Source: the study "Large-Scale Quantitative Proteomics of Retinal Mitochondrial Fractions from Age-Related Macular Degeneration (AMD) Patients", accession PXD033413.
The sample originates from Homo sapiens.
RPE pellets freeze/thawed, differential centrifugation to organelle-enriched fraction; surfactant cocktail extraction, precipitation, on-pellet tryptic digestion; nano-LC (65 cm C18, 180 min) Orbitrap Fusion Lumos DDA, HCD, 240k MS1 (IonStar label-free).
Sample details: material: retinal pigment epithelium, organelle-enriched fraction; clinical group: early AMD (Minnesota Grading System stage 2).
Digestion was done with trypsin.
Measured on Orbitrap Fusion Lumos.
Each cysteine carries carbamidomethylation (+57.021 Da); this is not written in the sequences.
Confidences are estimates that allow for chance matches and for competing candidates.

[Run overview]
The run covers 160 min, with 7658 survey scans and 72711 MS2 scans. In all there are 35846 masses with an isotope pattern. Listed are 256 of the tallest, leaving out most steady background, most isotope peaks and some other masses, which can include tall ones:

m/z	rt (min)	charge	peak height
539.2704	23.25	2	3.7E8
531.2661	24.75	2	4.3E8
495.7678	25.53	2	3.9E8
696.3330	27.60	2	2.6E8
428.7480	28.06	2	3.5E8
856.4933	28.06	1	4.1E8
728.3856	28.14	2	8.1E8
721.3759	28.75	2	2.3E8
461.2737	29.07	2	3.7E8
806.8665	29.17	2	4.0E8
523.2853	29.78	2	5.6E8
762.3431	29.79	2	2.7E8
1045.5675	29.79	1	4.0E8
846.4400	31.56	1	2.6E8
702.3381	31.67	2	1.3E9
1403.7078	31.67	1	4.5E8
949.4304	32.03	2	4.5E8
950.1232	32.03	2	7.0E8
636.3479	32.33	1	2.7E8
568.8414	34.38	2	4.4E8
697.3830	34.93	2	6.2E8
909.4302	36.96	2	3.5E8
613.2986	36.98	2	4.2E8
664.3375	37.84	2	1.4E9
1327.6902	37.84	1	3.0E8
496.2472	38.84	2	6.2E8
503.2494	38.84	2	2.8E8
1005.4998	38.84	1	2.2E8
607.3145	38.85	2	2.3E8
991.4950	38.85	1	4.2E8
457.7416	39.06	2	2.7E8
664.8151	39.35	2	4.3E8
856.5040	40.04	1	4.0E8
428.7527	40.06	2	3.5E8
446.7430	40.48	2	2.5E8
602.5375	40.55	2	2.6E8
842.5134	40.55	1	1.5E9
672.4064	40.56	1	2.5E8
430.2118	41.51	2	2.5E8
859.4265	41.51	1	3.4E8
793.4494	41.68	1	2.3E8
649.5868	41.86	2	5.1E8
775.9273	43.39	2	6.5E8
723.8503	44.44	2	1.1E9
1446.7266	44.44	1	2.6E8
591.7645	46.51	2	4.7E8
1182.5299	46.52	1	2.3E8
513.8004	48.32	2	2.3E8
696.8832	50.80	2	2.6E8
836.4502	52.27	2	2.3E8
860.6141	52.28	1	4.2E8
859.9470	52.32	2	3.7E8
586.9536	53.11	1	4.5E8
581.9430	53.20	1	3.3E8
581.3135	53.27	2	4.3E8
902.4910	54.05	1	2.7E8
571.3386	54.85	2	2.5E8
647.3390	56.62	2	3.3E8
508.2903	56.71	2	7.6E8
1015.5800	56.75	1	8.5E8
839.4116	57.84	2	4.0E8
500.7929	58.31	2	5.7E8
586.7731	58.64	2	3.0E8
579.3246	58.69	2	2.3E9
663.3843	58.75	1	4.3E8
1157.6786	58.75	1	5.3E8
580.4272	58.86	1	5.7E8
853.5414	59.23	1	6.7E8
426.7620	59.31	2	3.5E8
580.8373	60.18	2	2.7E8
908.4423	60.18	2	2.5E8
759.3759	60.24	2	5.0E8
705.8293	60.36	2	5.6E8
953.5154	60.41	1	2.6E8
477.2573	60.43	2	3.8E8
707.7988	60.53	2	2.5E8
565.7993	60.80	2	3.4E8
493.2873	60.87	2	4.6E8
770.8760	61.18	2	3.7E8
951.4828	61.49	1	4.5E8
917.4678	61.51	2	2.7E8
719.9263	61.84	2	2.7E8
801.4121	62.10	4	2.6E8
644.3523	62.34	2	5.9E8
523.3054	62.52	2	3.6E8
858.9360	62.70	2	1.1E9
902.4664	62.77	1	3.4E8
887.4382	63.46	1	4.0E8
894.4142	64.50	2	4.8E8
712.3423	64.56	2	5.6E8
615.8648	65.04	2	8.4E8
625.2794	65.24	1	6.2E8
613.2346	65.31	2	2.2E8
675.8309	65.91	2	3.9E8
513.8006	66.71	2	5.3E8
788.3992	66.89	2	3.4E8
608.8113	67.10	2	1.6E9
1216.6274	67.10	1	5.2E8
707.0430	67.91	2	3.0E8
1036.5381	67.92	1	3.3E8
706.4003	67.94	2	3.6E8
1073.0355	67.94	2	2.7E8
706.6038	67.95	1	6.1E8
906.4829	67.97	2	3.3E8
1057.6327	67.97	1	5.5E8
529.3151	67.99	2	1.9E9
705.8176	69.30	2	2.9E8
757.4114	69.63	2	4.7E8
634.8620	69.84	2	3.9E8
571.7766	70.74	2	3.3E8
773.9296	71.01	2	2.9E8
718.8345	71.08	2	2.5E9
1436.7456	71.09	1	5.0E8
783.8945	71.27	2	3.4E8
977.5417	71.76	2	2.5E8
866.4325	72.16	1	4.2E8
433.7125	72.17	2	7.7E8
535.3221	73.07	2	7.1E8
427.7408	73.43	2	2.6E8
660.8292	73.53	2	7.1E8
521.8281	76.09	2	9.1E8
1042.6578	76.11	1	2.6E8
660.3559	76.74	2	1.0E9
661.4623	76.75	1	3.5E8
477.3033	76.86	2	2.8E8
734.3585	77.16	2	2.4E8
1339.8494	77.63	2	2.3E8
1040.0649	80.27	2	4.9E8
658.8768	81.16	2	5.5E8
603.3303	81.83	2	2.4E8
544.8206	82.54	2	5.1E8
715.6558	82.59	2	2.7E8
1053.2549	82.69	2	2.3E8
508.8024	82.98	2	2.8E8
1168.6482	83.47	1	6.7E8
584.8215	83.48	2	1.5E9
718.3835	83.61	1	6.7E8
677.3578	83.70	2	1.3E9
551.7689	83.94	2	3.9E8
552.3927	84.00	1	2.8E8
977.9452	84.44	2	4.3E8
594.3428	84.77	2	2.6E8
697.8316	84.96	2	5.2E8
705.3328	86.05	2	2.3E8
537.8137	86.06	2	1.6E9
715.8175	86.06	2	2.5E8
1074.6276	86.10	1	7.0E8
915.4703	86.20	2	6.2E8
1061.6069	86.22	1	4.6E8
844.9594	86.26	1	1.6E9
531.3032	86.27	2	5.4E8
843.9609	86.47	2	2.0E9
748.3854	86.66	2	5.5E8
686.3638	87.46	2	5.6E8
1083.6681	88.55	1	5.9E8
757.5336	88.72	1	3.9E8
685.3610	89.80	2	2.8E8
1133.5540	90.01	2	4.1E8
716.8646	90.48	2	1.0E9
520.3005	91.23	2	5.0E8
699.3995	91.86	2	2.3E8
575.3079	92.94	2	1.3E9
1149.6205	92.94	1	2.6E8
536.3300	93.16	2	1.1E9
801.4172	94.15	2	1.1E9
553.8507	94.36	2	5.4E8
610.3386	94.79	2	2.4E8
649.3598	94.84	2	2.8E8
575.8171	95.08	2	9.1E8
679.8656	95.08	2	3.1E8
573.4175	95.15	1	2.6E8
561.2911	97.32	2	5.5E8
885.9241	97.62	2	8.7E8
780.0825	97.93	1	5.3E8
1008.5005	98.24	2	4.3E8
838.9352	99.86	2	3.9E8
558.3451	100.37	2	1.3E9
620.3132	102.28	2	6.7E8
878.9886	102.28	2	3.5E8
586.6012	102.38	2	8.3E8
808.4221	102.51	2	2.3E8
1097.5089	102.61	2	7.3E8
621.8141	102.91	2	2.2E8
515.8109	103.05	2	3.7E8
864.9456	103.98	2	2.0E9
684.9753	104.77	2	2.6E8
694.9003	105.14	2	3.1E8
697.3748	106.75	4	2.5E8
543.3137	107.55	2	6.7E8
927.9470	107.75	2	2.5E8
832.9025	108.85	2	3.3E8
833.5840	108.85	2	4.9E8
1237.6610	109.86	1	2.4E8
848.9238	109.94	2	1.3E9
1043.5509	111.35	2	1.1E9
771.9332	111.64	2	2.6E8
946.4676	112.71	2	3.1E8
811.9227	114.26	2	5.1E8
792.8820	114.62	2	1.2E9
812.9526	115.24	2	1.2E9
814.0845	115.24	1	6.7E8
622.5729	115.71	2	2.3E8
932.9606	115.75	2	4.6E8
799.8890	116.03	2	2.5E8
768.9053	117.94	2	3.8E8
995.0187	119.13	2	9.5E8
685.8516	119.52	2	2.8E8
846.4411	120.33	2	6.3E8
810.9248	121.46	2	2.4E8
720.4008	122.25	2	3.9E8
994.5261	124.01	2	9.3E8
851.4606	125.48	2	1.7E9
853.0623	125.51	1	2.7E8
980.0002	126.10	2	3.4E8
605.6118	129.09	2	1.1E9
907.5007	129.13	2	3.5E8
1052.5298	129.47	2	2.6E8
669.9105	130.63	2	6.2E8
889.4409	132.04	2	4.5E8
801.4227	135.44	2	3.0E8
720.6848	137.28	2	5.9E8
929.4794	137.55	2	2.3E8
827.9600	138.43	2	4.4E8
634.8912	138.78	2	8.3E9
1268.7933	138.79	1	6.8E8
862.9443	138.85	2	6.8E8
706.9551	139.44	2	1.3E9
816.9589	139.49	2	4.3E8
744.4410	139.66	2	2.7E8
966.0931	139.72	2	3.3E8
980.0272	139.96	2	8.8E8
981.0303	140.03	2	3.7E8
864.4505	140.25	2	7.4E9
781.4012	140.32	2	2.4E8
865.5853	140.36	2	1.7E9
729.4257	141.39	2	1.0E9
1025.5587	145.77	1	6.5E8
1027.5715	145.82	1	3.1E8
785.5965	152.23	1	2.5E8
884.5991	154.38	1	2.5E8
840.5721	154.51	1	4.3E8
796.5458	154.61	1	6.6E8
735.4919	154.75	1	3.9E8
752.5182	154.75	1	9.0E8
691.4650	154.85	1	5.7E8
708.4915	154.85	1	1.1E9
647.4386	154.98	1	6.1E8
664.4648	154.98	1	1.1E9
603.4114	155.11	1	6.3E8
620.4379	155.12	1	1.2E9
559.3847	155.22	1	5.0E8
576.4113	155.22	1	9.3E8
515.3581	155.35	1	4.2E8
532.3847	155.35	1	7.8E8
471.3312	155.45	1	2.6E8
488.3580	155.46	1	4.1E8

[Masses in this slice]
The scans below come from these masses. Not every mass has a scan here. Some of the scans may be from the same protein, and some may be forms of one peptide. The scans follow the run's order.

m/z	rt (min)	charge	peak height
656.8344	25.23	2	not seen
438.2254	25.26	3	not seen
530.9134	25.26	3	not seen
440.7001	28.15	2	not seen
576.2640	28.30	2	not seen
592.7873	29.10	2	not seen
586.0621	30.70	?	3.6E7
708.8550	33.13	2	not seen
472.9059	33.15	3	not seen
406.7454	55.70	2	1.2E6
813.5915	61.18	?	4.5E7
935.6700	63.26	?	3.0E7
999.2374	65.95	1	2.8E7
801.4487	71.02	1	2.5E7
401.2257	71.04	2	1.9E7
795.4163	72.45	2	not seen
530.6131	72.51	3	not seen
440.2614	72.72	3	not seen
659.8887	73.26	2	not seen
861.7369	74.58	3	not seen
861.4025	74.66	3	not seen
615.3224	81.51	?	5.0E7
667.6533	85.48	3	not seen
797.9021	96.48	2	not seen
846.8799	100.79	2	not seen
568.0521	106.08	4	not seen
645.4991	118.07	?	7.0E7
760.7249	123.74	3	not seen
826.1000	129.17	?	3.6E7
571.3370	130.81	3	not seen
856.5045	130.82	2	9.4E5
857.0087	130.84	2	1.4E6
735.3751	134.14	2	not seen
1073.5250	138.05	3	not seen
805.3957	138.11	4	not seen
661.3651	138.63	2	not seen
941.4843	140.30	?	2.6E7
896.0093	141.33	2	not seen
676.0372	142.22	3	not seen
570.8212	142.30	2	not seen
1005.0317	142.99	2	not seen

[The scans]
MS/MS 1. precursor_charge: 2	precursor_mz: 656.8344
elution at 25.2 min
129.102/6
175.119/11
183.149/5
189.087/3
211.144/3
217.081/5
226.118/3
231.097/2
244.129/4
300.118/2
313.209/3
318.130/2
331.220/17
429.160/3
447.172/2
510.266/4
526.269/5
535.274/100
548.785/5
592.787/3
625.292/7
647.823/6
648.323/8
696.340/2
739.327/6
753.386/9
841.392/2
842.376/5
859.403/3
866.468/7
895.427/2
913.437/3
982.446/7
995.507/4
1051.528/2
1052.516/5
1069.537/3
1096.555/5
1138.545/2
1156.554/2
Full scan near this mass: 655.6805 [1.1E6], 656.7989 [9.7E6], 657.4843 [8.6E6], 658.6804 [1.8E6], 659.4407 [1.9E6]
Assigned peaks: [(175.119, "y1"), (183.149, "int PI-CO"), (211.144, "int PI"), (226.118, "b2-H2O"), (244.129, "b2"), (313.209, "y2-H2O"), (331.220, "y2"), (526.269, "y8-H2O++"), (535.274, "y8++"), (592.787, "y9++"), (647.823, "precursor-H2O++"), (648.323, "precursor-NH3++"), (696.340, "y5"), (739.327, "int PIYSYD"), (841.392, "y6-H2O"), (842.376, "y6-NH3"), (859.403, "y6"), (982.446, "b8"), (1051.528, "y8-H2O"), (1052.516, "y8-NH3"), (1069.537, "y8"), (1138.545, "b9")]
Candidate sequences:
- KDPIYSYDRR (99%)

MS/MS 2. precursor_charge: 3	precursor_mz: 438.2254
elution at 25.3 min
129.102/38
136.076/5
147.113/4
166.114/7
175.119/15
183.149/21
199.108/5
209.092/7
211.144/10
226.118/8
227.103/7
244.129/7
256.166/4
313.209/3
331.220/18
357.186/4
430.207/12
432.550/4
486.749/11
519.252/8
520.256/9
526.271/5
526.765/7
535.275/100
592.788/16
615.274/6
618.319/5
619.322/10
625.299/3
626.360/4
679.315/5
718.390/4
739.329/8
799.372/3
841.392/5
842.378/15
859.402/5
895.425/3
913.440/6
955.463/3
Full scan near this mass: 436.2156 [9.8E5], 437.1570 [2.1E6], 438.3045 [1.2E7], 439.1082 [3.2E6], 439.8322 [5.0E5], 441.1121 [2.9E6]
The same neutral mass as scan 1, at another charge and at about the same time. The peaks in common include that scan's b2, y1, y2, y6, y8++ and y9++.
Assigned peaks: [(136.076, "Y immonium"), (166.114, "y2++"), (175.119, "y1"), (183.149, "int PI-CO"), (211.144, "int PI"), (226.118, "b2-H2O"), (227.103, "b2-NH3"), (244.129, "b2"), (313.209, "y2-H2O"), (331.220, "y2"), (357.186, "y8+++"), (430.207, "y6++"), (432.550, "precursor-NH3+++"), (486.749, "y7++"), (526.271, "y8-H2O++"), (526.765, "y8-NH3++"), (535.275, "y8++"), (592.788, "y9++"), (679.315, "y5-NH3"), (739.329, "int PIYSYD"), (841.392, "y6-H2O"), (842.378, "y6-NH3"), (859.402, "y6"), (955.463, "y7-NH3")]
Candidate sequences:
- KDPIYSYDRR (99%)

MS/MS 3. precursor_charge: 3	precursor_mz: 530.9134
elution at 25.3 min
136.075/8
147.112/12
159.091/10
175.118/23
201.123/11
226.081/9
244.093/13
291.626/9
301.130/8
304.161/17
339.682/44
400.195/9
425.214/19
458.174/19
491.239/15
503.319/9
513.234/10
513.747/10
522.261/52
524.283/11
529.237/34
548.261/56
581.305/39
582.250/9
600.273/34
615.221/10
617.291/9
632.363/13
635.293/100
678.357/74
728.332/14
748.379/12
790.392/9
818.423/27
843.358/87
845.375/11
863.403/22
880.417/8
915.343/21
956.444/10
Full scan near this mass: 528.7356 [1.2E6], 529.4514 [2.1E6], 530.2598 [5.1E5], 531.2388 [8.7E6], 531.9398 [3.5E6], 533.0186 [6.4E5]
Assigned peaks: [(175.118, "y1"), (201.123, "int LS"), (226.081, "int NE-H2O"), (244.093, "int NE"), (400.195, "b3"), (491.239, "y4"), (513.234, "b9-H2O++"), (529.237, "b4"), (548.261, "y5"), (600.273, "b5"), (635.293, "y6"), (728.332, "b6"), (748.379, "y7"), (843.358, "b7"), (863.403, "y8"), (956.444, "b8")]
Candidate sequences:
- RNEEAQDLSGGMQR (99%)
Likely also present: YHGHSMSDPGVSYR, charge 3, m/z 531.57; its peaks: b2 301.130, y3 425.214, y4 524.283, y5 581.305, y6 678.357, y8 880.417, b8 915.343

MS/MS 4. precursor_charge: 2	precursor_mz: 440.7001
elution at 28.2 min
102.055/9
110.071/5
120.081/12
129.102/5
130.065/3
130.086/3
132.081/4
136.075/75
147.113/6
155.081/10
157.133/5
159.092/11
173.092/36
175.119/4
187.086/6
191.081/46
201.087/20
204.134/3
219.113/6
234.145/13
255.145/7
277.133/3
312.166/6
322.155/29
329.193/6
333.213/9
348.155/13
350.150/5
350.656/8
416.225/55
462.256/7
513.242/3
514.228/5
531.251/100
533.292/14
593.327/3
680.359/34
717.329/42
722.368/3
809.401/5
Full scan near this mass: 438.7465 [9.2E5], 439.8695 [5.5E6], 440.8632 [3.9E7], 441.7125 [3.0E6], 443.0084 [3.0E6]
Assigned peaks: [(136.075, "Y immonium"), (155.081, "int GP"), (159.092, "W immonium"), (175.119, "y1"), (255.145, "y2-NH3"), (312.166, "y3-NH3"), (322.155, "a2"), (329.193, "y3"), (350.150, "b2"), (350.656, "y6-NH3++"), (416.225, "y4"), (513.242, "y5-H2O"), (514.228, "y5-NH3"), (531.251, "y5"), (717.329, "y6")]
Candidate sequences:
- YWDSGPR (99%)

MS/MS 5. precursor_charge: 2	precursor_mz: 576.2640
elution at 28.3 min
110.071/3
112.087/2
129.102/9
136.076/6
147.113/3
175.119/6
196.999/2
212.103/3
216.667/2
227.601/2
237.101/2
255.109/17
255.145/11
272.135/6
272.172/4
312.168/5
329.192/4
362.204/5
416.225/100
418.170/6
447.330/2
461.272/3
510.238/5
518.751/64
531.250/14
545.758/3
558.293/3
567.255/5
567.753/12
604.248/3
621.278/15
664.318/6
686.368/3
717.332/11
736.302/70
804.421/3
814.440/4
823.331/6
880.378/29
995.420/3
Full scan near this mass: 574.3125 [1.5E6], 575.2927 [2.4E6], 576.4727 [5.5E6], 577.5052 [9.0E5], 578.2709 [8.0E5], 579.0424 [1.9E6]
Relative to scan 4, this peptide measures about 271.13 Da heavier. Shared peaks include scan 4's y1, y3, y4, y5 and y6. Moved by the same mass: scan 4's b2 to 621.278 (b4 here).
Assigned peaks: [(112.087, "R-NH3 immonium"), (136.076, "Y immonium"), (175.119, "y1"), (255.109, "b2-NH3"), (255.145, "y2-NH3"), (272.135, "b2"), (272.172, "y2"), (312.168, "y3-NH3"), (329.192, "y3"), (416.225, "y4"), (418.170, "b3-NH3"), (510.238, "y8-NH3++"), (518.751, "y8++"), (531.250, "y5"), (567.255, "precursor-H2O++"), (567.753, "precursor-NH3++"), (604.248, "b4-NH3"), (621.278, "b4"), (717.332, "y6"), (736.302, "b5"), (823.331, "b6")]
Candidate sequences:
- DRYWDSGPR (99%)

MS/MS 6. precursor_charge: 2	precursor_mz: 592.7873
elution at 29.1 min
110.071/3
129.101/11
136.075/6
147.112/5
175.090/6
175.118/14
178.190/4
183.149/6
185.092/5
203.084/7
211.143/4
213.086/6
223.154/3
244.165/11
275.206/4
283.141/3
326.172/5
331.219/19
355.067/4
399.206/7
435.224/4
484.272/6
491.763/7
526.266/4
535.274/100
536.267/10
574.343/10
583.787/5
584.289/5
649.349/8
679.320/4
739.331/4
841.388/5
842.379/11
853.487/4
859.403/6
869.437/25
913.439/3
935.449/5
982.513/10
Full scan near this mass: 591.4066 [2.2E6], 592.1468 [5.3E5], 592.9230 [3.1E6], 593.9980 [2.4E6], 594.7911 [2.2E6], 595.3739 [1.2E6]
Compared with scan 1, the neutral mass is about 128.09 Da lighter. The peaks in common include that scan's y1, y2, y6 and y8++.
Assigned peaks: [(136.075, "Y immonium"), (175.118, "y1"), (183.149, "int PI-CO"), (185.092, "a2"), (211.143, "int PI"), (213.086, "b2"), (326.172, "b3"), (331.219, "y2"), (526.266, "y8-H2O++"), (535.274, "y8++"), (583.787, "precursor-H2O++"), (584.289, "precursor-H2O++ iso1"), (679.320, "y5-NH3"), (739.331, "b6"), (841.388, "y6-H2O"), (842.379, "y6-NH3"), (859.403, "y6")]
Candidate sequences:
- DPIYSYDRR (99%)

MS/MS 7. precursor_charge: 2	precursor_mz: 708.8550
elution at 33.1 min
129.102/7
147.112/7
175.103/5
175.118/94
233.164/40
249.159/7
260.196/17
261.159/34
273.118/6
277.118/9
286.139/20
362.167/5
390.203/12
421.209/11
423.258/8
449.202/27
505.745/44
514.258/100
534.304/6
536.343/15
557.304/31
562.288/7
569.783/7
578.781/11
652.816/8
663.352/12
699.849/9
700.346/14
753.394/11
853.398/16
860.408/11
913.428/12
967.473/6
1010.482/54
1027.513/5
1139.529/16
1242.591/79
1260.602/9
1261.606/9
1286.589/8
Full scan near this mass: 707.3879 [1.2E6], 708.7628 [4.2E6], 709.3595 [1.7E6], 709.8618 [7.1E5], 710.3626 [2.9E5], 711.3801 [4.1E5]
Assigned peaks: [(175.118, "y1"), (233.164, "a2"), (261.159, "b2"), (273.118, "y2-NH3"), (277.118, "int FE"), (286.139, "int AVD"), (390.203, "b3"), (505.745, "b9-H2O++"), (514.258, "y9++"), (557.304, "y5"), (578.781, "y10++"), (699.849, "precursor-H2O++"), (700.346, "precursor-NH3++"), (753.394, "y7-NH3"), (860.408, "b7"), (913.428, "y8-NH3"), (1010.482, "b9-H2O"), (1027.513, "y9"), (1139.529, "y10-NH3"), (1242.591, "b11"), (1286.589, "y11-NH3")]
Candidate sequences:
- IFEPCGRPAVDR (90%)

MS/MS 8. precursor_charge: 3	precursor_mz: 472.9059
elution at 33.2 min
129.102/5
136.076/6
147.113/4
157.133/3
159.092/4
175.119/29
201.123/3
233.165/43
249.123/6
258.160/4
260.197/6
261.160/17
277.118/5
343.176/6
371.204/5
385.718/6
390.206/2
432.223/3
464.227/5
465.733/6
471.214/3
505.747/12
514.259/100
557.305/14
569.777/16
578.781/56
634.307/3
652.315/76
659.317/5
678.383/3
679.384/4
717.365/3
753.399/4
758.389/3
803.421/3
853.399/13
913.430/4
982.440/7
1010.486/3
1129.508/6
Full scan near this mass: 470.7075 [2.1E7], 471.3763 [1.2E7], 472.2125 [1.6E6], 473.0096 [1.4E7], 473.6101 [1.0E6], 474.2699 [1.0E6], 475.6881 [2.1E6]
Same neutral mass as scan 7, at another charge and at about the same time. The peaks in common include that scan's b2, b3, y1, y5, y9++ and y10++.
Assigned peaks: [(175.119, "y1"), (233.165, "a2"), (249.123, "int FE-CO"), (261.160, "b2"), (277.118, "int FE"), (343.176, "y9+++"), (371.204, "y3-H2O"), (385.718, "y7++"), (390.206, "b3"), (465.733, "y8++"), (471.214, "int PCGR"), (505.747, "b9-H2O++"), (514.259, "y9++"), (557.305, "y5"), (569.777, "y10-H2O++"), (578.781, "y10++"), (652.315, "y11++"), (753.399, "y7-NH3"), (913.430, "y8-NH3"), (1010.486, "b9-H2O")]
Candidate sequences:
- IFEPCGRPAVDR (99%)

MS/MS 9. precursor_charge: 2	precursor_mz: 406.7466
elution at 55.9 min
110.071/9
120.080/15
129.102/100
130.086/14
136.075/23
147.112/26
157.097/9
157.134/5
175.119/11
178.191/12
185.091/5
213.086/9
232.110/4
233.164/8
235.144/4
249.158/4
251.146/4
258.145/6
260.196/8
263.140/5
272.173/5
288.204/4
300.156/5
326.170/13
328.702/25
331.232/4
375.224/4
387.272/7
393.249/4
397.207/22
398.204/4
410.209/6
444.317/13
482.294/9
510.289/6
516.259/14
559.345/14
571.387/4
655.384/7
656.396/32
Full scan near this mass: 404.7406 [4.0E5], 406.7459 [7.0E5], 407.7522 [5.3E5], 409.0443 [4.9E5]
Assigned peaks: [(129.102, "a2"), (130.086, "y1-NH3"), (147.112, "y1"), (157.097, "b2"), (185.091, "int PD-CO"), (213.086, "int PD"), (260.196, "y2"), (300.156, "int DLA"), (326.170, "int PDL"), (328.702, "y6++"), (331.232, "y3"), (397.207, "int PDLA"), (444.317, "y4"), (510.289, "int PDLAL"), (559.345, "y5"), (656.396, "y6")]
Candidate sequences:
- GVPDLALK (99%)

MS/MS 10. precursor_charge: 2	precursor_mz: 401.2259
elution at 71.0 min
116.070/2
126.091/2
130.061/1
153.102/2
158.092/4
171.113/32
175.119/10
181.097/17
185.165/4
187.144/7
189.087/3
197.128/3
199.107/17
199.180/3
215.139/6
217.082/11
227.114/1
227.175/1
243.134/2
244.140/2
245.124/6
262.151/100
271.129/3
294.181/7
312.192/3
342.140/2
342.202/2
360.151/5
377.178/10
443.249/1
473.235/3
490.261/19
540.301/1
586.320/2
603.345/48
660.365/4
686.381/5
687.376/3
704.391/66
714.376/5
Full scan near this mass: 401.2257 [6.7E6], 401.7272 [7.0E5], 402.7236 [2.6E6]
Assigned peaks: [(158.092, "y1-NH3"), (171.113, "a2"), (175.119, "y1"), (181.097, "b2-H2O"), (187.144, "int TL-CO"), (197.128, "int TL-H2O"), (199.107, "b2"), (199.180, "int LL-CO"), (215.139, "int TL"), (227.175, "int LL"), (244.140, "y2-H2O"), (245.124, "y2-NH3"), (262.151, "y2"), (294.181, "b3-H2O"), (312.192, "b3"), (342.202, "int LLD"), (360.151, "y3-NH3"), (377.178, "y3"), (443.249, "int TLLD"), (473.235, "y4-NH3"), (490.261, "y4"), (540.301, "b5"), (586.320, "y5-NH3"), (603.345, "y5"), (686.381, "y6-H2O"), (704.391, "y6")]
Candidate sequences:
- PTLLDSR (99%)

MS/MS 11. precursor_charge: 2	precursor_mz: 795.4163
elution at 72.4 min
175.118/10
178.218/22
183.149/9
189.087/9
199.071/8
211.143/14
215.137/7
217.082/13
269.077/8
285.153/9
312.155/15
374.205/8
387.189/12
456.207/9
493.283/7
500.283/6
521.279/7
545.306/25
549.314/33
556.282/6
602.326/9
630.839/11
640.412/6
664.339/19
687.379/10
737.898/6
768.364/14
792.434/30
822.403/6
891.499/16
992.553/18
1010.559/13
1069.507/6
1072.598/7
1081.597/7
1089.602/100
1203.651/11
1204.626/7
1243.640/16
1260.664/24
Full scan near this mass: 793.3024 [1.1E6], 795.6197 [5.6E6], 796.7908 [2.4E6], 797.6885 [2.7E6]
Assigned peaks: [(175.118, "y1"), (189.087, "a2"), (199.071, "b2-H2O"), (215.137, "int TL"), (217.082, "b2"), (285.153, "int LGN"), (312.155, "b3-H2O"), (387.189, "b4"), (545.306, "y9++"), (549.314, "y4"), (602.326, "y10++"), (630.839, "y11++"), (664.339, "y5"), (687.379, "y12++"), (737.898, "y13++"), (792.434, "y6"), (891.499, "y7"), (992.553, "y8"), (1089.602, "y9"), (1203.651, "y10"), (1243.640, "y11-NH3"), (1260.664, "y11")]
Candidate sequences:
- DTLGNPTVKDFLNR (99%)

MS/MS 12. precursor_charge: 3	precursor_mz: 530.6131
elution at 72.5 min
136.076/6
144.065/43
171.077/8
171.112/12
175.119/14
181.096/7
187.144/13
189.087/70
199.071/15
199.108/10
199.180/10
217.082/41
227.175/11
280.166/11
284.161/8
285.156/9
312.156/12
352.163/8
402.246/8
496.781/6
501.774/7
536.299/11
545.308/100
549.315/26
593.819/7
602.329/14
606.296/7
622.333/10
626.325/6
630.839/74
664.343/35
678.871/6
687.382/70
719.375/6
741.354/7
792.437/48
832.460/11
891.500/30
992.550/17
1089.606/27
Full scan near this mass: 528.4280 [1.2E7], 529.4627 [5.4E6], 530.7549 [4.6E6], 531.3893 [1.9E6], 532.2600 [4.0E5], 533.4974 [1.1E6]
The same neutral mass as scan 11, in a different charge state and at about the same time. Recurring here: scan 11's y6, y7, y8, y9, y9++, y10++, y11++ and y12++.
Assigned peaks: [(171.112, "int LG"), (175.119, "y1"), (181.096, "int PT-H2O"), (189.087, "a2"), (199.071, "b2-H2O"), (199.108, "int PT"), (217.082, "b2"), (285.156, "int LGN"), (312.156, "b3-H2O"), (402.246, "y3"), (496.781, "y8++"), (536.299, "y9-H2O++"), (545.308, "y9++"), (549.315, "y4"), (593.819, "y10-NH3++"), (602.329, "y10++"), (630.839, "y11++"), (664.343, "y5"), (678.871, "y12-NH3++"), (687.382, "y12++"), (792.437, "y6"), (891.500, "y7"), (992.550, "y8"), (1089.606, "y9")]
Candidate sequences:
- DTLGNPTVKDFLNR (99%)

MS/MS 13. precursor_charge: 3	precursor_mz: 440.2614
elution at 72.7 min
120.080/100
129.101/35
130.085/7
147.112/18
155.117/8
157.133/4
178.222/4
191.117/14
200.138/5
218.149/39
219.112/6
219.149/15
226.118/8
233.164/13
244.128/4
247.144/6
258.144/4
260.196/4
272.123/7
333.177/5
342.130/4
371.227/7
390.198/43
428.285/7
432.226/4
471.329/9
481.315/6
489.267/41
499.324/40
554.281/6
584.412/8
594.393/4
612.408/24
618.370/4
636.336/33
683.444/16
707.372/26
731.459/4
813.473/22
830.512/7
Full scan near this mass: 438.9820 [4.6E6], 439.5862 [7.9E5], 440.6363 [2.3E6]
Assigned peaks: [(120.080, "F immonium"), (129.101, "y1-H2O"), (130.085, "y1-NH3"), (147.112, "y1"), (191.117, "int AF-CO"), (200.138, "y2-H2O"), (218.149, "y2"), (219.112, "int AF"), (219.149, "int FV-CO"), (247.144, "int FV"), (258.144, "int SVA"), (272.123, "int VGD"), (333.177, "y3"), (371.227, "int LSVA"), (390.198, "y4"), (428.285, "b4"), (471.329, "a5"), (481.315, "b5-H2O"), (489.267, "y5"), (499.324, "b5"), (584.412, "a6"), (594.393, "b6-H2O"), (612.408, "b6"), (636.336, "y6"), (683.444, "b7"), (707.372, "y7"), (830.512, "b8")]
Candidate sequences:
- KLSVAIAFVGDAK (99%)

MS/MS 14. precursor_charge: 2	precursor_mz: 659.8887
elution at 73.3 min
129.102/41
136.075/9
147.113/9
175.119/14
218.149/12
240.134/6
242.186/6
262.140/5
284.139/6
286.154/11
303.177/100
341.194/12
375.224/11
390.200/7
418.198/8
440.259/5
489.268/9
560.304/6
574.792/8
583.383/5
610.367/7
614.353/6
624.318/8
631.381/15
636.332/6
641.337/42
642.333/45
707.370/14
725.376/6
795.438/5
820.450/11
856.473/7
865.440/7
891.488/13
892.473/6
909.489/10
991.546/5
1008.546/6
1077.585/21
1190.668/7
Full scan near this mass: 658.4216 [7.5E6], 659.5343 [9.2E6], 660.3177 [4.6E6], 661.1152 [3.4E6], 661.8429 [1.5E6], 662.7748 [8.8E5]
Same neutral mass as scan 13, in a different charge state. Recurring here: scan 13's y1, y2, y4, y5, y6 and y7.
Assigned peaks: [(129.102, "y1-H2O"), (147.113, "y1"), (218.149, "y2"), (242.186, "b2"), (390.200, "y4"), (489.268, "y5"), (636.332, "y6"), (707.370, "y7"), (820.450, "y8"), (891.488, "y9"), (1077.585, "y11"), (1190.668, "y12")]
Candidate sequences:
- KLSVAIAFVGDAK (99%)
Likely also present: EKVGDITILVNNAAVVHGK, charge 3, m/z 659.71; its peaks: y3 341.194, y4 440.259, y6 610.367, b8 856.473, y9 909.489

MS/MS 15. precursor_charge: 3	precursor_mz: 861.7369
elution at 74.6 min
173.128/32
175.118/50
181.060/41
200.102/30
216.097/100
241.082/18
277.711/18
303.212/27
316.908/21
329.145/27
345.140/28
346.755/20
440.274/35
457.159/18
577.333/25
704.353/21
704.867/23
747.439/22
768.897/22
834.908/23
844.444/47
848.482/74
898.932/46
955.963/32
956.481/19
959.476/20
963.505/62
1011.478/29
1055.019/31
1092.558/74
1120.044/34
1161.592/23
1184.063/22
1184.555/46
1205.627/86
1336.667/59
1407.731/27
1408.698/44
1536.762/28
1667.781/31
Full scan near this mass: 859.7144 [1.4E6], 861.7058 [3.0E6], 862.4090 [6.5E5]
Assigned peaks: [(175.118, "y1"), (200.102, "int AQ"), (216.097, "b2"), (303.212, "y2"), (329.145, "int EAQ"), (345.140, "b3"), (440.274, "y3"), (457.159, "b4-NH3"), (577.333, "y4"), (704.353, "y12++"), (747.439, "y6"), (768.897, "y13++"), (848.482, "y7"), (898.932, "y15++"), (963.505, "y8"), (1055.019, "y18++"), (1092.558, "y9"), (1184.063, "y20++"), (1184.555, "y20++ iso1"), (1205.627, "y10"), (1336.667, "y11"), (1407.731, "y12"), (1536.762, "y13"), (1667.781, "y14")]
Candidate sequences:
- SQEEAQLEMEAMLEDTGLHHKR selected as M+1 (99%)

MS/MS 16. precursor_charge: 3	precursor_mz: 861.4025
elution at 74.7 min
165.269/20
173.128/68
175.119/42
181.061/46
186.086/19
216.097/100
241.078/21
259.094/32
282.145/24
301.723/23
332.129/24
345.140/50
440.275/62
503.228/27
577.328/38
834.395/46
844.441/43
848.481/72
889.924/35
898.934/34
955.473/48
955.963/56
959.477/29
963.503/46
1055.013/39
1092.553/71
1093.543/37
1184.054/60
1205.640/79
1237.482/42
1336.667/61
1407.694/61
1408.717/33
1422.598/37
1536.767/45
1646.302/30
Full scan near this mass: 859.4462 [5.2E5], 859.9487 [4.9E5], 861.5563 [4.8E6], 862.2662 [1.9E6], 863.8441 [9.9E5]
Assigned peaks: [(175.119, "y1"), (216.097, "b2"), (259.094, "int EE"), (332.129, "int MEA"), (345.140, "b3"), (440.275, "y3"), (577.328, "y4"), (834.395, "y14++"), (848.481, "y7"), (889.924, "y15-H2O++"), (898.934, "y15++"), (955.473, "y16++"), (963.503, "y8"), (1055.013, "y18++"), (1092.553, "y9"), (1184.054, "y20++"), (1205.640, "y10"), (1336.667, "y11"), (1407.694, "y12"), (1536.767, "y13")]
Candidate sequences:
- SQEEAQLEMEAMLEDTGLHHKR (99%)

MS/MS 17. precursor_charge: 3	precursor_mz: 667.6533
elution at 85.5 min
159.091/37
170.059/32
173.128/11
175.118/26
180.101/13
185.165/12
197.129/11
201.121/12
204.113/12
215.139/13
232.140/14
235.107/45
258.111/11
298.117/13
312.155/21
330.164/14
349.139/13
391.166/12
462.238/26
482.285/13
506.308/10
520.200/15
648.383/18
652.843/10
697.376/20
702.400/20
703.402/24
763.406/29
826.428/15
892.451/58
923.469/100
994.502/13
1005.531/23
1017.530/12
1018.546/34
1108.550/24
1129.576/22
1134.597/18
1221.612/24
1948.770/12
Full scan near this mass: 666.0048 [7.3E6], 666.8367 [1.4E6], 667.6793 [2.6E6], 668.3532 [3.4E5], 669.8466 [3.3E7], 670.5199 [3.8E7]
Assigned peaks: [(175.118, "y1"), (232.140, "y2"), (235.107, "a2"), (391.166, "b3"), (462.238, "y8++"), (482.285, "y4"), (520.200, "b4"), (697.376, "y6"), (826.428, "y7"), (923.469, "y8"), (994.502, "y9"), (1108.550, "y10")]
Candidate sequences:
- DFQELLM[Oxidation]NAPESQHLGR (99%)

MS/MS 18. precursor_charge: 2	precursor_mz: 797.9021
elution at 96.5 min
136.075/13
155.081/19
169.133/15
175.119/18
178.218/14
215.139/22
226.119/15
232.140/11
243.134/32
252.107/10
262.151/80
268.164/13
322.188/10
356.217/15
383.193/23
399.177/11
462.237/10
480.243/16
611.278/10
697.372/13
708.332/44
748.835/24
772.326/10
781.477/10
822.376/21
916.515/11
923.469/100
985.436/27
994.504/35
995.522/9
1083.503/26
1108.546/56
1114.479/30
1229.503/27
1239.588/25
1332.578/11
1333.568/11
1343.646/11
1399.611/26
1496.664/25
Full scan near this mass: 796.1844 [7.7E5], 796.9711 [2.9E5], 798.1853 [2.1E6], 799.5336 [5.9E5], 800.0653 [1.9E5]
Compared with scan 17, the neutral mass is about 406.15 Da lighter. Recurring here: that scan's y1, y2, y6, y8, y8++, y9 and y10.
Assigned peaks: [(175.119, "y1"), (215.139, "a2"), (232.140, "y2"), (243.134, "b2"), (356.217, "b3"), (462.237, "y8++"), (697.372, "y6"), (923.469, "y8"), (994.504, "y9"), (1108.546, "y10"), (1239.588, "y11")]
Candidate sequences:
- ELLMNAPESQHLGR (99%)

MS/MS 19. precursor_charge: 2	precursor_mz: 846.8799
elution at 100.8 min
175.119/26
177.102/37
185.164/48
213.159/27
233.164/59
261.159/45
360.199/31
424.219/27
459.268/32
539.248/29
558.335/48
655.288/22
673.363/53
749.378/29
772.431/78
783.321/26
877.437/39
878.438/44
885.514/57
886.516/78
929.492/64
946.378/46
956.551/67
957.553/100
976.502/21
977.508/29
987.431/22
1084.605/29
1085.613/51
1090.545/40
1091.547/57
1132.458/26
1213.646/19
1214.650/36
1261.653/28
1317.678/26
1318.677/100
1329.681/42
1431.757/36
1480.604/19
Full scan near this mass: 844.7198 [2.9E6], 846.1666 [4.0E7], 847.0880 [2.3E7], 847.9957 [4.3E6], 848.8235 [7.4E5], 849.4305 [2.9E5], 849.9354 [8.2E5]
Assigned peaks: [(185.164, "a2"), (213.159, "b2"), (424.219, "y3"), (539.248, "y4"), (783.321, "y6"), (946.378, "y7"), (1132.458, "y8"), (1480.604, "y11")]
Candidate sequences:
- VLSFNWYEDN[Deamidated]NYK (90%)

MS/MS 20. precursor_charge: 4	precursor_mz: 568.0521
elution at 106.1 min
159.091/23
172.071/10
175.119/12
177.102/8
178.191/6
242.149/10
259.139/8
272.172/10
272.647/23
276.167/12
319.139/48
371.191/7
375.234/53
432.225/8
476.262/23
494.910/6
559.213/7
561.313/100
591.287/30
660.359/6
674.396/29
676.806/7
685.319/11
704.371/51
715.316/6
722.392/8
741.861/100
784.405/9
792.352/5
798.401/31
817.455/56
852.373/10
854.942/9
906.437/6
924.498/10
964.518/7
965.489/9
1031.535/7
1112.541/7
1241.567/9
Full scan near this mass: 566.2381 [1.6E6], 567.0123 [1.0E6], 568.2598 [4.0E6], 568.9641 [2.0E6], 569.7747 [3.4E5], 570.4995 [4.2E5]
Assigned peaks: [(159.091, "W immonium"), (175.119, "y1"), (242.149, "b2"), (259.139, "y2-NH3"), (272.647, "y4-NH3++"), (276.167, "y2"), (371.191, "b3"), (375.234, "y3"), (494.910, "b12+++"), (559.213, "int PSMQD"), (561.313, "y4"), (674.396, "y5"), (741.861, "b12++"), (798.401, "b13++"), (854.942, "b14++"), (924.498, "b7")]
Candidate sequences:
- IQEFIHRPSMQDLLWVTR (99%)

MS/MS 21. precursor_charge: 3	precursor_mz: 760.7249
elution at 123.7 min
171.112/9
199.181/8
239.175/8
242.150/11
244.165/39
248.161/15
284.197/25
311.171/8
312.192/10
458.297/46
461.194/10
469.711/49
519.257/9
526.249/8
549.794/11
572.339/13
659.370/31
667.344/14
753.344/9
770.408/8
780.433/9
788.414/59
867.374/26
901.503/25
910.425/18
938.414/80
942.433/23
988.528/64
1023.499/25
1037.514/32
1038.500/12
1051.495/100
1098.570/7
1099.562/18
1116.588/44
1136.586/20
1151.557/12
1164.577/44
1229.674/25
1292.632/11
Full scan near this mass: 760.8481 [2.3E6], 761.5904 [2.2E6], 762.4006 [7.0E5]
Assigned peaks: [(242.150, "int IQ"), (248.161, "y2"), (312.192, "int PLT"), (458.297, "y4"), (461.194, "b8-NH3++"), (469.711, "b8++"), (526.249, "b9++"), (549.794, "y10-H2O++"), (572.339, "y5"), (659.370, "y6"), (753.344, "b6"), (770.408, "y7-H2O"), (788.414, "y7"), (867.374, "b7"), (901.503, "y8"), (910.425, "a8"), (938.414, "b8"), (988.528, "y9"), (1023.499, "a9"), (1051.495, "b9"), (1098.570, "y10-H2O"), (1099.562, "y10-NH3"), (1116.588, "y10"), (1136.586, "a10"), (1164.577, "b10"), (1229.674, "y11"), (1292.632, "b11")]
Candidate sequences:
- RTTSFCNALIQSLESNPLTK (99%)
Likely also present: GLLLSCIEDKNPCIFFEPK, charge 3, m/z 760.72; its peaks: b2 171.112, y2 244.165, b3 284.197, y5 667.344, y6 780.433, y8 1037.514, y9 1151.557

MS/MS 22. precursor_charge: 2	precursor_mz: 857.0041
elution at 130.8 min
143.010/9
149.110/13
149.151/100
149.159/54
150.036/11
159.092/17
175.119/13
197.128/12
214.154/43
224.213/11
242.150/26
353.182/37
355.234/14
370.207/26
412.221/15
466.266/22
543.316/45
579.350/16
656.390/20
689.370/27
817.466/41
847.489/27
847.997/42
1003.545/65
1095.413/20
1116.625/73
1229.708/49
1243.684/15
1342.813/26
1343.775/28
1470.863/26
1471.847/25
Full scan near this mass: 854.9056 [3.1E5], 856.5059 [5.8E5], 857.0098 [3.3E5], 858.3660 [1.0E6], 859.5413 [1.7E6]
Assigned peaks: [(159.092, "W immonium"), (175.119, "y1"), (214.154, "a2"), (242.150, "b2"), (353.182, "b3-NH3"), (355.234, "int IQL"), (370.207, "b3"), (466.266, "b4-NH3"), (579.350, "b5-NH3"), (689.370, "y5"), (817.466, "y6"), (847.489, "precursor-H2O++"), (847.997, "precursor-NH3++"), (1003.545, "y7"), (1116.625, "y8"), (1229.708, "y9"), (1342.813, "y10"), (1470.863, "y11")]
Candidate sequences:
- QIQLLLWKNWTLR selected as M+1 (99%)

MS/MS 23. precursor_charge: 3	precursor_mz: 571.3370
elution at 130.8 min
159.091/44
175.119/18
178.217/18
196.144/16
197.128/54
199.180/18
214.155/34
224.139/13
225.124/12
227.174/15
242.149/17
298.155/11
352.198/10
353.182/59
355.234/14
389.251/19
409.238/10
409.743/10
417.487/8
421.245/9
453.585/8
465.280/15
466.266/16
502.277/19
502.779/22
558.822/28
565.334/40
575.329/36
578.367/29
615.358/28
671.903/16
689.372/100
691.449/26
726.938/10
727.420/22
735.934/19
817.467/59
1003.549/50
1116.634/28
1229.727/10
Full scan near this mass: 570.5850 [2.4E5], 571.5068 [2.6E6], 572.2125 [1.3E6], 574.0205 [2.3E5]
Assigned peaks: [(159.091, "W immonium"), (175.119, "y1"), (199.180, "int LL-CO"), (214.155, "a2"), (224.139, "b2-H2O"), (225.124, "b2-NH3"), (227.174, "int LL"), (242.149, "b2"), (352.198, "b3-H2O"), (353.182, "b3-NH3"), (355.234, "int IQL"), (389.251, "y3"), (409.238, "y6++"), (409.743, "y6++ iso1"), (465.280, "b4-H2O"), (466.266, "b4-NH3"), (502.277, "y7++"), (502.779, "y7++ iso1"), (558.822, "y8++"), (565.334, "precursor-H2O+++"), (575.329, "y4"), (578.367, "b5-H2O"), (615.358, "y9++"), (671.903, "y10++"), (689.372, "y5"), (691.449, "b6-H2O"), (727.420, "y11-NH3++"), (735.934, "y11++"), (817.467, "y6"), (1003.549, "y7"), (1116.634, "y8"), (1229.727, "y9")]
Candidate sequences:
- QIQLLLWKNWTLR (99%)

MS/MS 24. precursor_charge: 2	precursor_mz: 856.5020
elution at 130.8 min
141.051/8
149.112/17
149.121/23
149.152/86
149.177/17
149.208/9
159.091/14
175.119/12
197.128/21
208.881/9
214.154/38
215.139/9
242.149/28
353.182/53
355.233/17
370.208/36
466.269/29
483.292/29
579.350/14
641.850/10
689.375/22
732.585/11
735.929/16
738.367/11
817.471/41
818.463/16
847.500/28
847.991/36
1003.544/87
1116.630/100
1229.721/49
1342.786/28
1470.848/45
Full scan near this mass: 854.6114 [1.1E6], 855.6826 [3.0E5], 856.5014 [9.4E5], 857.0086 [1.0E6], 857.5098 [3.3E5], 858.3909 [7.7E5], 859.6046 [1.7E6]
Same neutral mass as scan 23, at another charge and at about the same time. Shared peaks include scan 23's b2, y1, y5, y6, y7, y8, y9 and y11++.
Assigned peaks: [(159.091, "W immonium"), (175.119, "y1"), (197.128, "int TL-H2O"), (214.154, "a2"), (215.139, "int TL"), (242.149, "b2"), (353.182, "b3-NH3"), (355.233, "int IQL"), (370.208, "b3"), (466.269, "b4-NH3"), (483.292, "b4"), (579.350, "b5-NH3"), (689.375, "y5"), (735.929, "y11++"), (817.471, "y6"), (847.500, "precursor-H2O++"), (847.991, "precursor-NH3++"), (1003.544, "y7"), (1116.630, "y8"), (1229.721, "y9"), (1342.786, "y10"), (1470.848, "y11")]
Candidate sequences:
- QIQLLLWKNWTLR (99%)

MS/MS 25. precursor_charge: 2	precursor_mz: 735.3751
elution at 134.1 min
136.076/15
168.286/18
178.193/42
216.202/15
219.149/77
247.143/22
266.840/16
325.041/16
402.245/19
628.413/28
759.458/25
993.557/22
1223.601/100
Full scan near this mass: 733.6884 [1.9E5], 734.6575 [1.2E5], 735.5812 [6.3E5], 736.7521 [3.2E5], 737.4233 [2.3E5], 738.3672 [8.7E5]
Assigned peaks: [(219.149, "a2"), (247.143, "b2"), (402.245, "y3"), (628.413, "y5"), (759.458, "y6"), (993.557, "y8"), (1223.601, "y10")]
Candidate sequences:
- FVDDSFMIILNR (90%)

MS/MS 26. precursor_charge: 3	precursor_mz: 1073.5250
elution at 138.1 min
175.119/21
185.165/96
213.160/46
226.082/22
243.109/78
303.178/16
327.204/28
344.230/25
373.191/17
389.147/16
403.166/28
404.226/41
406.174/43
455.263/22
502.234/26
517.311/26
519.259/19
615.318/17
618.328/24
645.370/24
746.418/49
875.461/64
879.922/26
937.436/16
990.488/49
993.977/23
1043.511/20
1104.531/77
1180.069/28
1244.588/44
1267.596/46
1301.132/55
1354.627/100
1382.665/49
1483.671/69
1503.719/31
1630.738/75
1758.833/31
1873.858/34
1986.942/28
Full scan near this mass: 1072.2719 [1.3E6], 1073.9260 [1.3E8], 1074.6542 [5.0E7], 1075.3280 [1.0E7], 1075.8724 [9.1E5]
Assigned peaks: [(175.119, "y1"), (185.165, "a2"), (213.160, "b2"), (243.109, "int NQ"), (303.178, "y2"), (327.204, "b3"), (373.191, "int CLV"), (403.166, "int LEC"), (404.226, "y3"), (406.174, "int NQY"), (455.263, "b4"), (502.234, "int ECLV"), (517.311, "y4"), (519.259, "int NQYL"), (618.328, "b5"), (645.370, "y5"), (746.418, "y6"), (875.461, "y7"), (879.922, "y14++"), (937.436, "y15++"), (990.488, "y8"), (993.977, "y16++"), (1043.511, "y17++"), (1104.531, "y9"), (1180.069, "y19++"), (1244.588, "y20++"), (1267.596, "y10"), (1301.132, "y21++"), (1354.627, "y11"), (1382.665, "y22++"), (1483.671, "y12"), (1503.719, "y24++"), (1630.738, "y13"), (1758.833, "y14"), (1873.858, "y15"), (1986.942, "y16")]
Candidate sequences:
- LVNQYLECLVLDKFESYNDETQLTQR (99%)

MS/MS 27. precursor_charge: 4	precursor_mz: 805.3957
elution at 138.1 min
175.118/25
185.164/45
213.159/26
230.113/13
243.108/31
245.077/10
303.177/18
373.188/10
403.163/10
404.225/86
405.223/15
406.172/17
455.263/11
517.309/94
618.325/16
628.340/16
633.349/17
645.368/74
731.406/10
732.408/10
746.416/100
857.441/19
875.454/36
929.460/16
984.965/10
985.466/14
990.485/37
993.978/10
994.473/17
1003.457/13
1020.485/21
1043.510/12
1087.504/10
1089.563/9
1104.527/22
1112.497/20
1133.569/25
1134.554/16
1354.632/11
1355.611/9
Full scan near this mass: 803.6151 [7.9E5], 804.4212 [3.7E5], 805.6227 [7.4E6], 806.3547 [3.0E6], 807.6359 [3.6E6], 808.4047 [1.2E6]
The same neutral mass as scan 26, at another charge and at about the same time. The peaks in common include scan 26's y5, y6, y7, y8, y9, y11, y16++ and y17++.
Assigned peaks: [(175.118, "y1"), (185.164, "a2"), (213.159, "b2"), (230.113, "int TQ"), (243.108, "int NQ"), (245.077, "int DE"), (303.177, "y2"), (373.188, "int CLV"), (403.163, "int LEC"), (404.225, "y3"), (406.172, "int NQY"), (455.263, "b4"), (517.309, "y4"), (618.325, "b5"), (628.340, "y5-NH3"), (645.368, "y5"), (731.406, "b6"), (746.416, "y6"), (857.441, "y7-H2O"), (875.454, "y7"), (984.965, "y16-H2O++"), (985.466, "y16-NH3++"), (990.485, "y8"), (993.978, "y16++"), (994.473, "y16++ iso1"), (1003.457, "b8-NH3"), (1020.485, "b8"), (1043.510, "y17++"), (1087.504, "y9-NH3"), (1104.527, "y9"), (1133.569, "b9"), (1354.632, "y11")]
Candidate sequences:
- LVNQYLECLVLDKFESYNDETQLTQR (99%)

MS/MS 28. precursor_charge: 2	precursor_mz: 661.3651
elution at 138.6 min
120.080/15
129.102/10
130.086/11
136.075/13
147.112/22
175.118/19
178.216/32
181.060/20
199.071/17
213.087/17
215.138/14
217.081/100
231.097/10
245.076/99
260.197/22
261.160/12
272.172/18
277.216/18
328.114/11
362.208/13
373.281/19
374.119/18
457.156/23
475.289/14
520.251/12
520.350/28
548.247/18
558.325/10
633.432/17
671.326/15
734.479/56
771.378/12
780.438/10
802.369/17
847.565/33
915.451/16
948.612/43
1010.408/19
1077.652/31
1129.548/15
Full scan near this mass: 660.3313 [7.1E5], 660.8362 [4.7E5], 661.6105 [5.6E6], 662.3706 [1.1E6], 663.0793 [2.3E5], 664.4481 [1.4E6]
Assigned peaks: [(120.080, "F immonium"), (129.102, "y1-H2O"), (130.086, "y1-NH3"), (147.112, "y1"), (213.087, "int ET-H2O"), (215.138, "int TL"), (217.081, "a2"), (231.097, "int ET"), (245.076, "b2"), (260.197, "y2"), (261.160, "int LF"), (362.208, "int TLF"), (373.281, "y3"), (374.119, "b3"), (457.156, "b4-H2O"), (475.289, "int LTLF"), (520.350, "y4"), (633.432, "y5"), (734.479, "y6"), (847.565, "y7"), (948.612, "y8"), (1077.652, "y9")]
Candidate sequences:
- DEETLTLFLIK (99%)

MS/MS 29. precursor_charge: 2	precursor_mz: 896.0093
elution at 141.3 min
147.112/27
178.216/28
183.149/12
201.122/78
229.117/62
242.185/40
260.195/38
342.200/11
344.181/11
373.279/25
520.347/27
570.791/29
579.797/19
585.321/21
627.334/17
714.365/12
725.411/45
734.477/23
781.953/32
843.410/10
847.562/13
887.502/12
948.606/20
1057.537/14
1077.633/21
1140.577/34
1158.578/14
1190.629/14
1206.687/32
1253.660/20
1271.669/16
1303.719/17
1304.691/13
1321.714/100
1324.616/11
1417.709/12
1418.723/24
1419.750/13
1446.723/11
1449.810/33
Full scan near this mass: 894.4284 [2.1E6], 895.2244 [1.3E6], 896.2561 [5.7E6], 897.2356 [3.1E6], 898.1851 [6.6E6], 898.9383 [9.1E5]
Relative to scan 28, this peptide measures about 469.29 Da heavier. The peaks in common include that scan's y1, y2, y3, y4, y6, y7 and y8. Shifted by that mass: scan 28's b2 to 714.365 (b6 here), b3 to 843.410 (b7 here).
Assigned peaks: [(147.112, "y1"), (201.122, "a2"), (229.117, "b2"), (242.185, "y2-H2O"), (260.195, "y2"), (342.200, "b3"), (344.181, "int ETL"), (373.279, "y3"), (520.347, "y4"), (570.791, "b10-H2O++"), (579.797, "b10++"), (585.321, "b5"), (627.334, "b11-H2O++"), (714.365, "b6"), (725.411, "y12++"), (734.477, "y6"), (781.953, "y13++"), (843.410, "b7"), (847.562, "y7"), (887.502, "precursor-NH3++"), (948.606, "y8"), (1057.537, "b9"), (1140.577, "b10-H2O"), (1158.578, "b10"), (1206.687, "y10"), (1253.660, "b11-H2O"), (1271.669, "b11"), (1303.719, "y11-H2O"), (1304.691, "y11-NH3"), (1321.714, "y11"), (1418.723, "b12"), (1449.810, "y12")]
Candidate sequences:
- DILKDEETLTLFLIK (99%)

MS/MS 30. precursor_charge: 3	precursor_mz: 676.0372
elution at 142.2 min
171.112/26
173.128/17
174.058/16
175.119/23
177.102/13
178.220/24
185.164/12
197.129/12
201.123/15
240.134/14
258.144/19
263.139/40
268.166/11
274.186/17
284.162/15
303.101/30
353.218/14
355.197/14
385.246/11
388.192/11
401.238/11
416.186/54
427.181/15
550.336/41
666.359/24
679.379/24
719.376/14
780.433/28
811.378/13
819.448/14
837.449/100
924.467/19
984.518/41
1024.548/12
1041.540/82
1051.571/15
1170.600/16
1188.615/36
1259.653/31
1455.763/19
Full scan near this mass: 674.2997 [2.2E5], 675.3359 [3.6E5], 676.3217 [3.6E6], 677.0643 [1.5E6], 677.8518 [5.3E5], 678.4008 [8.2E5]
Assigned peaks: [(171.112, "b2"), (173.128, "int SL-CO"), (175.119, "y1"), (197.129, "int PV"), (201.123, "int SL"), (240.134, "b3-H2O"), (258.144, "b3"), (268.166, "int PVA"), (274.186, "y2"), (284.162, "int SPV"), (353.218, "b4-H2O"), (355.197, "int SPVA"), (401.238, "int SLLS"), (550.336, "y4"), (679.379, "y5"), (719.376, "y13-H2O++"), (780.433, "y6"), (819.448, "y7-H2O"), (837.449, "y7"), (984.518, "y8"), (1041.540, "y9"), (1170.600, "y10-H2O"), (1188.615, "y10"), (1259.653, "y11"), (1455.763, "y13")]
Candidate sequences:
- AVSLLSPVAFGFGTEYLVR (99%)

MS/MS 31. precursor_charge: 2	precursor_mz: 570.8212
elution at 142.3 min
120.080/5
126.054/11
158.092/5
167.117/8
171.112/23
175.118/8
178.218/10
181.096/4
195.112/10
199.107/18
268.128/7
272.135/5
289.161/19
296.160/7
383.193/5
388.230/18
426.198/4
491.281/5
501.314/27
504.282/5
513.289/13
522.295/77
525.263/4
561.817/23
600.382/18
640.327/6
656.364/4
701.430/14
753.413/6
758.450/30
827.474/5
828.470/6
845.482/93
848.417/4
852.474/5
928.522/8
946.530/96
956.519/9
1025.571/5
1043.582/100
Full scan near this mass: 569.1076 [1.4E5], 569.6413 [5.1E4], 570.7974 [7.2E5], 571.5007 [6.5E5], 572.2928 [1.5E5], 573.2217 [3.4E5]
Assigned peaks: [(158.092, "y1-NH3"), (167.117, "a2"), (171.112, "int PT-CO"), (175.118, "y1"), (181.096, "int PT-H2O"), (195.112, "b2"), (199.107, "int PT"), (272.135, "y3-NH3"), (289.161, "y3"), (296.160, "b3"), (383.193, "b4"), (388.230, "y4"), (501.314, "y5"), (513.289, "y11-H2O++"), (522.295, "y11++"), (561.817, "precursor-H2O++"), (600.382, "y6"), (640.327, "b7"), (701.430, "y7"), (753.413, "b8"), (758.450, "y8"), (827.474, "y9-H2O"), (845.482, "y9"), (852.474, "b9"), (928.522, "y10-H2O"), (946.530, "y10"), (1025.571, "y11-H2O"), (1043.582, "y11")]
Candidate sequences:
- PPTSGTVLVGGR (99%)

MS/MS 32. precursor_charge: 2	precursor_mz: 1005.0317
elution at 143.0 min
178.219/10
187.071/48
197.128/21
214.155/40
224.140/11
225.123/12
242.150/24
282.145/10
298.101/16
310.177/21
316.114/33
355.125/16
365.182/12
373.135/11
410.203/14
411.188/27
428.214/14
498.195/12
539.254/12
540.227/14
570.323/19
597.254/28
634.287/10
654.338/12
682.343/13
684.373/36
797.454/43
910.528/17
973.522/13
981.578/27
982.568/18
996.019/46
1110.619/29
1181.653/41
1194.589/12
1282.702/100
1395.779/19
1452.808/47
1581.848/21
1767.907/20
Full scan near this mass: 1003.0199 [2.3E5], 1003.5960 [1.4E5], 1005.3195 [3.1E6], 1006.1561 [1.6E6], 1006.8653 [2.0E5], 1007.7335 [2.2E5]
Assigned peaks: [(187.071, "int GE"), (214.155, "a2"), (224.140, "b2-H2O"), (225.123, "b2-NH3"), (242.150, "b2"), (282.145, "b3-NH3"), (298.101, "int GEE-H2O"), (310.177, "y2"), (316.114, "int GEE"), (373.135, "int GEEG"), (410.203, "b4-H2O"), (411.188, "b4-NH3"), (428.214, "b4"), (539.254, "b5-H2O"), (540.227, "b5-NH3"), (570.323, "y4"), (597.254, "b6-NH3"), (684.373, "y5"), (797.454, "y6"), (910.528, "y7"), (981.578, "y8"), (996.019, "precursor-H2O++"), (1110.619, "y9"), (1181.653, "y10"), (1194.589, "b12-H2O"), (1282.702, "y11"), (1395.779, "y12"), (1452.808, "y13"), (1581.848, "y14"), (1767.907, "y16")]
Candidate sequences:
- QLGEEGITAEAILNFLYK (99%)

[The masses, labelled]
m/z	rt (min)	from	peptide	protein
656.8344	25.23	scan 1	KDPIYSYDRR	ABCA4
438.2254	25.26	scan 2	KDPIYSYDRR	ABCA4
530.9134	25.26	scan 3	RNEEAQDLSGGMQR	ABCA4
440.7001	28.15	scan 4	YWDSGPR	ABCA4
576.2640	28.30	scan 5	DRYWDSGPR	ABCA4
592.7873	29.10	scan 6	DPIYSYDRR	ABCA4
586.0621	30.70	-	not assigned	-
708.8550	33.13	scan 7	IFEPCGRPAVDR	ABCA4
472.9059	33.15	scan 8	IFEPCGRPAVDR	ABCA4
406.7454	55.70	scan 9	GVPDLALK	ABCA4
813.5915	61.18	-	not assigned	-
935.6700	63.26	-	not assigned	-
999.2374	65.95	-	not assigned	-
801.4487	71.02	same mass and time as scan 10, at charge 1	PTLLDSR	ABCA4
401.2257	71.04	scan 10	PTLLDSR	ABCA4
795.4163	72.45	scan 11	DTLGNPTVKDFLNR	ABCA4
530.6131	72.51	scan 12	DTLGNPTVKDFLNR	ABCA4
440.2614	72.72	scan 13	KLSVAIAFVGDAK	ABCA4
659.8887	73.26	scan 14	KLSVAIAFVGDAK	ABCA4
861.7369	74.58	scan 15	SQEEAQLEMEAMLEDTGLHHKR selected as M+1	ABCA4
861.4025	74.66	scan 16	SQEEAQLEMEAMLEDTGLHHKR	ABCA4
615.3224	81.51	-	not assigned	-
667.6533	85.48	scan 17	DFQELLM[Oxidation]NAPESQHLGR	ABCA4
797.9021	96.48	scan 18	ELLMNAPESQHLGR	ABCA4
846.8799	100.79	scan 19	VLSFNWYEDN[Deamidated]NYK	ABCA4
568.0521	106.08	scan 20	IQEFIHRPSMQDLLWVTR	ABCA4
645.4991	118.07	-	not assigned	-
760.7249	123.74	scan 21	RTTSFCNALIQSLESNPLTK	ABCA4
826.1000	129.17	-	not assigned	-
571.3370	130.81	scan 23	QIQLLLWKNWTLR	ABCA4
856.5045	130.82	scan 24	QIQLLLWKNWTLR	ABCA4
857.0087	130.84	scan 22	QIQLLLWKNWTLR selected as M+1	ABCA4
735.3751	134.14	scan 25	FVDDSFMIILNR	ABCA4
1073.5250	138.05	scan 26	LVNQYLECLVLDKFESYNDETQLTQR	ABCA4
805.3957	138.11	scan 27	LVNQYLECLVLDKFESYNDETQLTQR	ABCA4
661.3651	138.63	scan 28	DEETLTLFLIK	ABCA4
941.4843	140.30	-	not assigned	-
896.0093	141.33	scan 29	DILKDEETLTLFLIK	ABCA4
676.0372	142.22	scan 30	AVSLLSPVAFGFGTEYLVR	ABCA4
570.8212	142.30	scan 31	PPTSGTVLVGGR	ABCA4
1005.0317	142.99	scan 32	QLGEEGITAEAILNFLYK	ABCA4

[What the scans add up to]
- Scans 1, 2, 3, 4, 5, 6, 7, 8, 9, 10, 11, 12, 13, 14, 15, 16, 17, 18, 19, 20, 21, 22, 23, 24, 25, 26, 27, 28, 29, 30, 31 and 32: 24 peptides of Retinal-specific phospholipid-transporting ATPase ABCA4 (ABCA4, P78363). These scans cover residues 6-18, 108-124, 155-169, 194-201, 258-264, 284-301, 334-346, 356-384, 453-484, 512-537, 586-594, 642-653, 793-811, 937-948, 981-992 and 1034-1081 of its 2273 residues.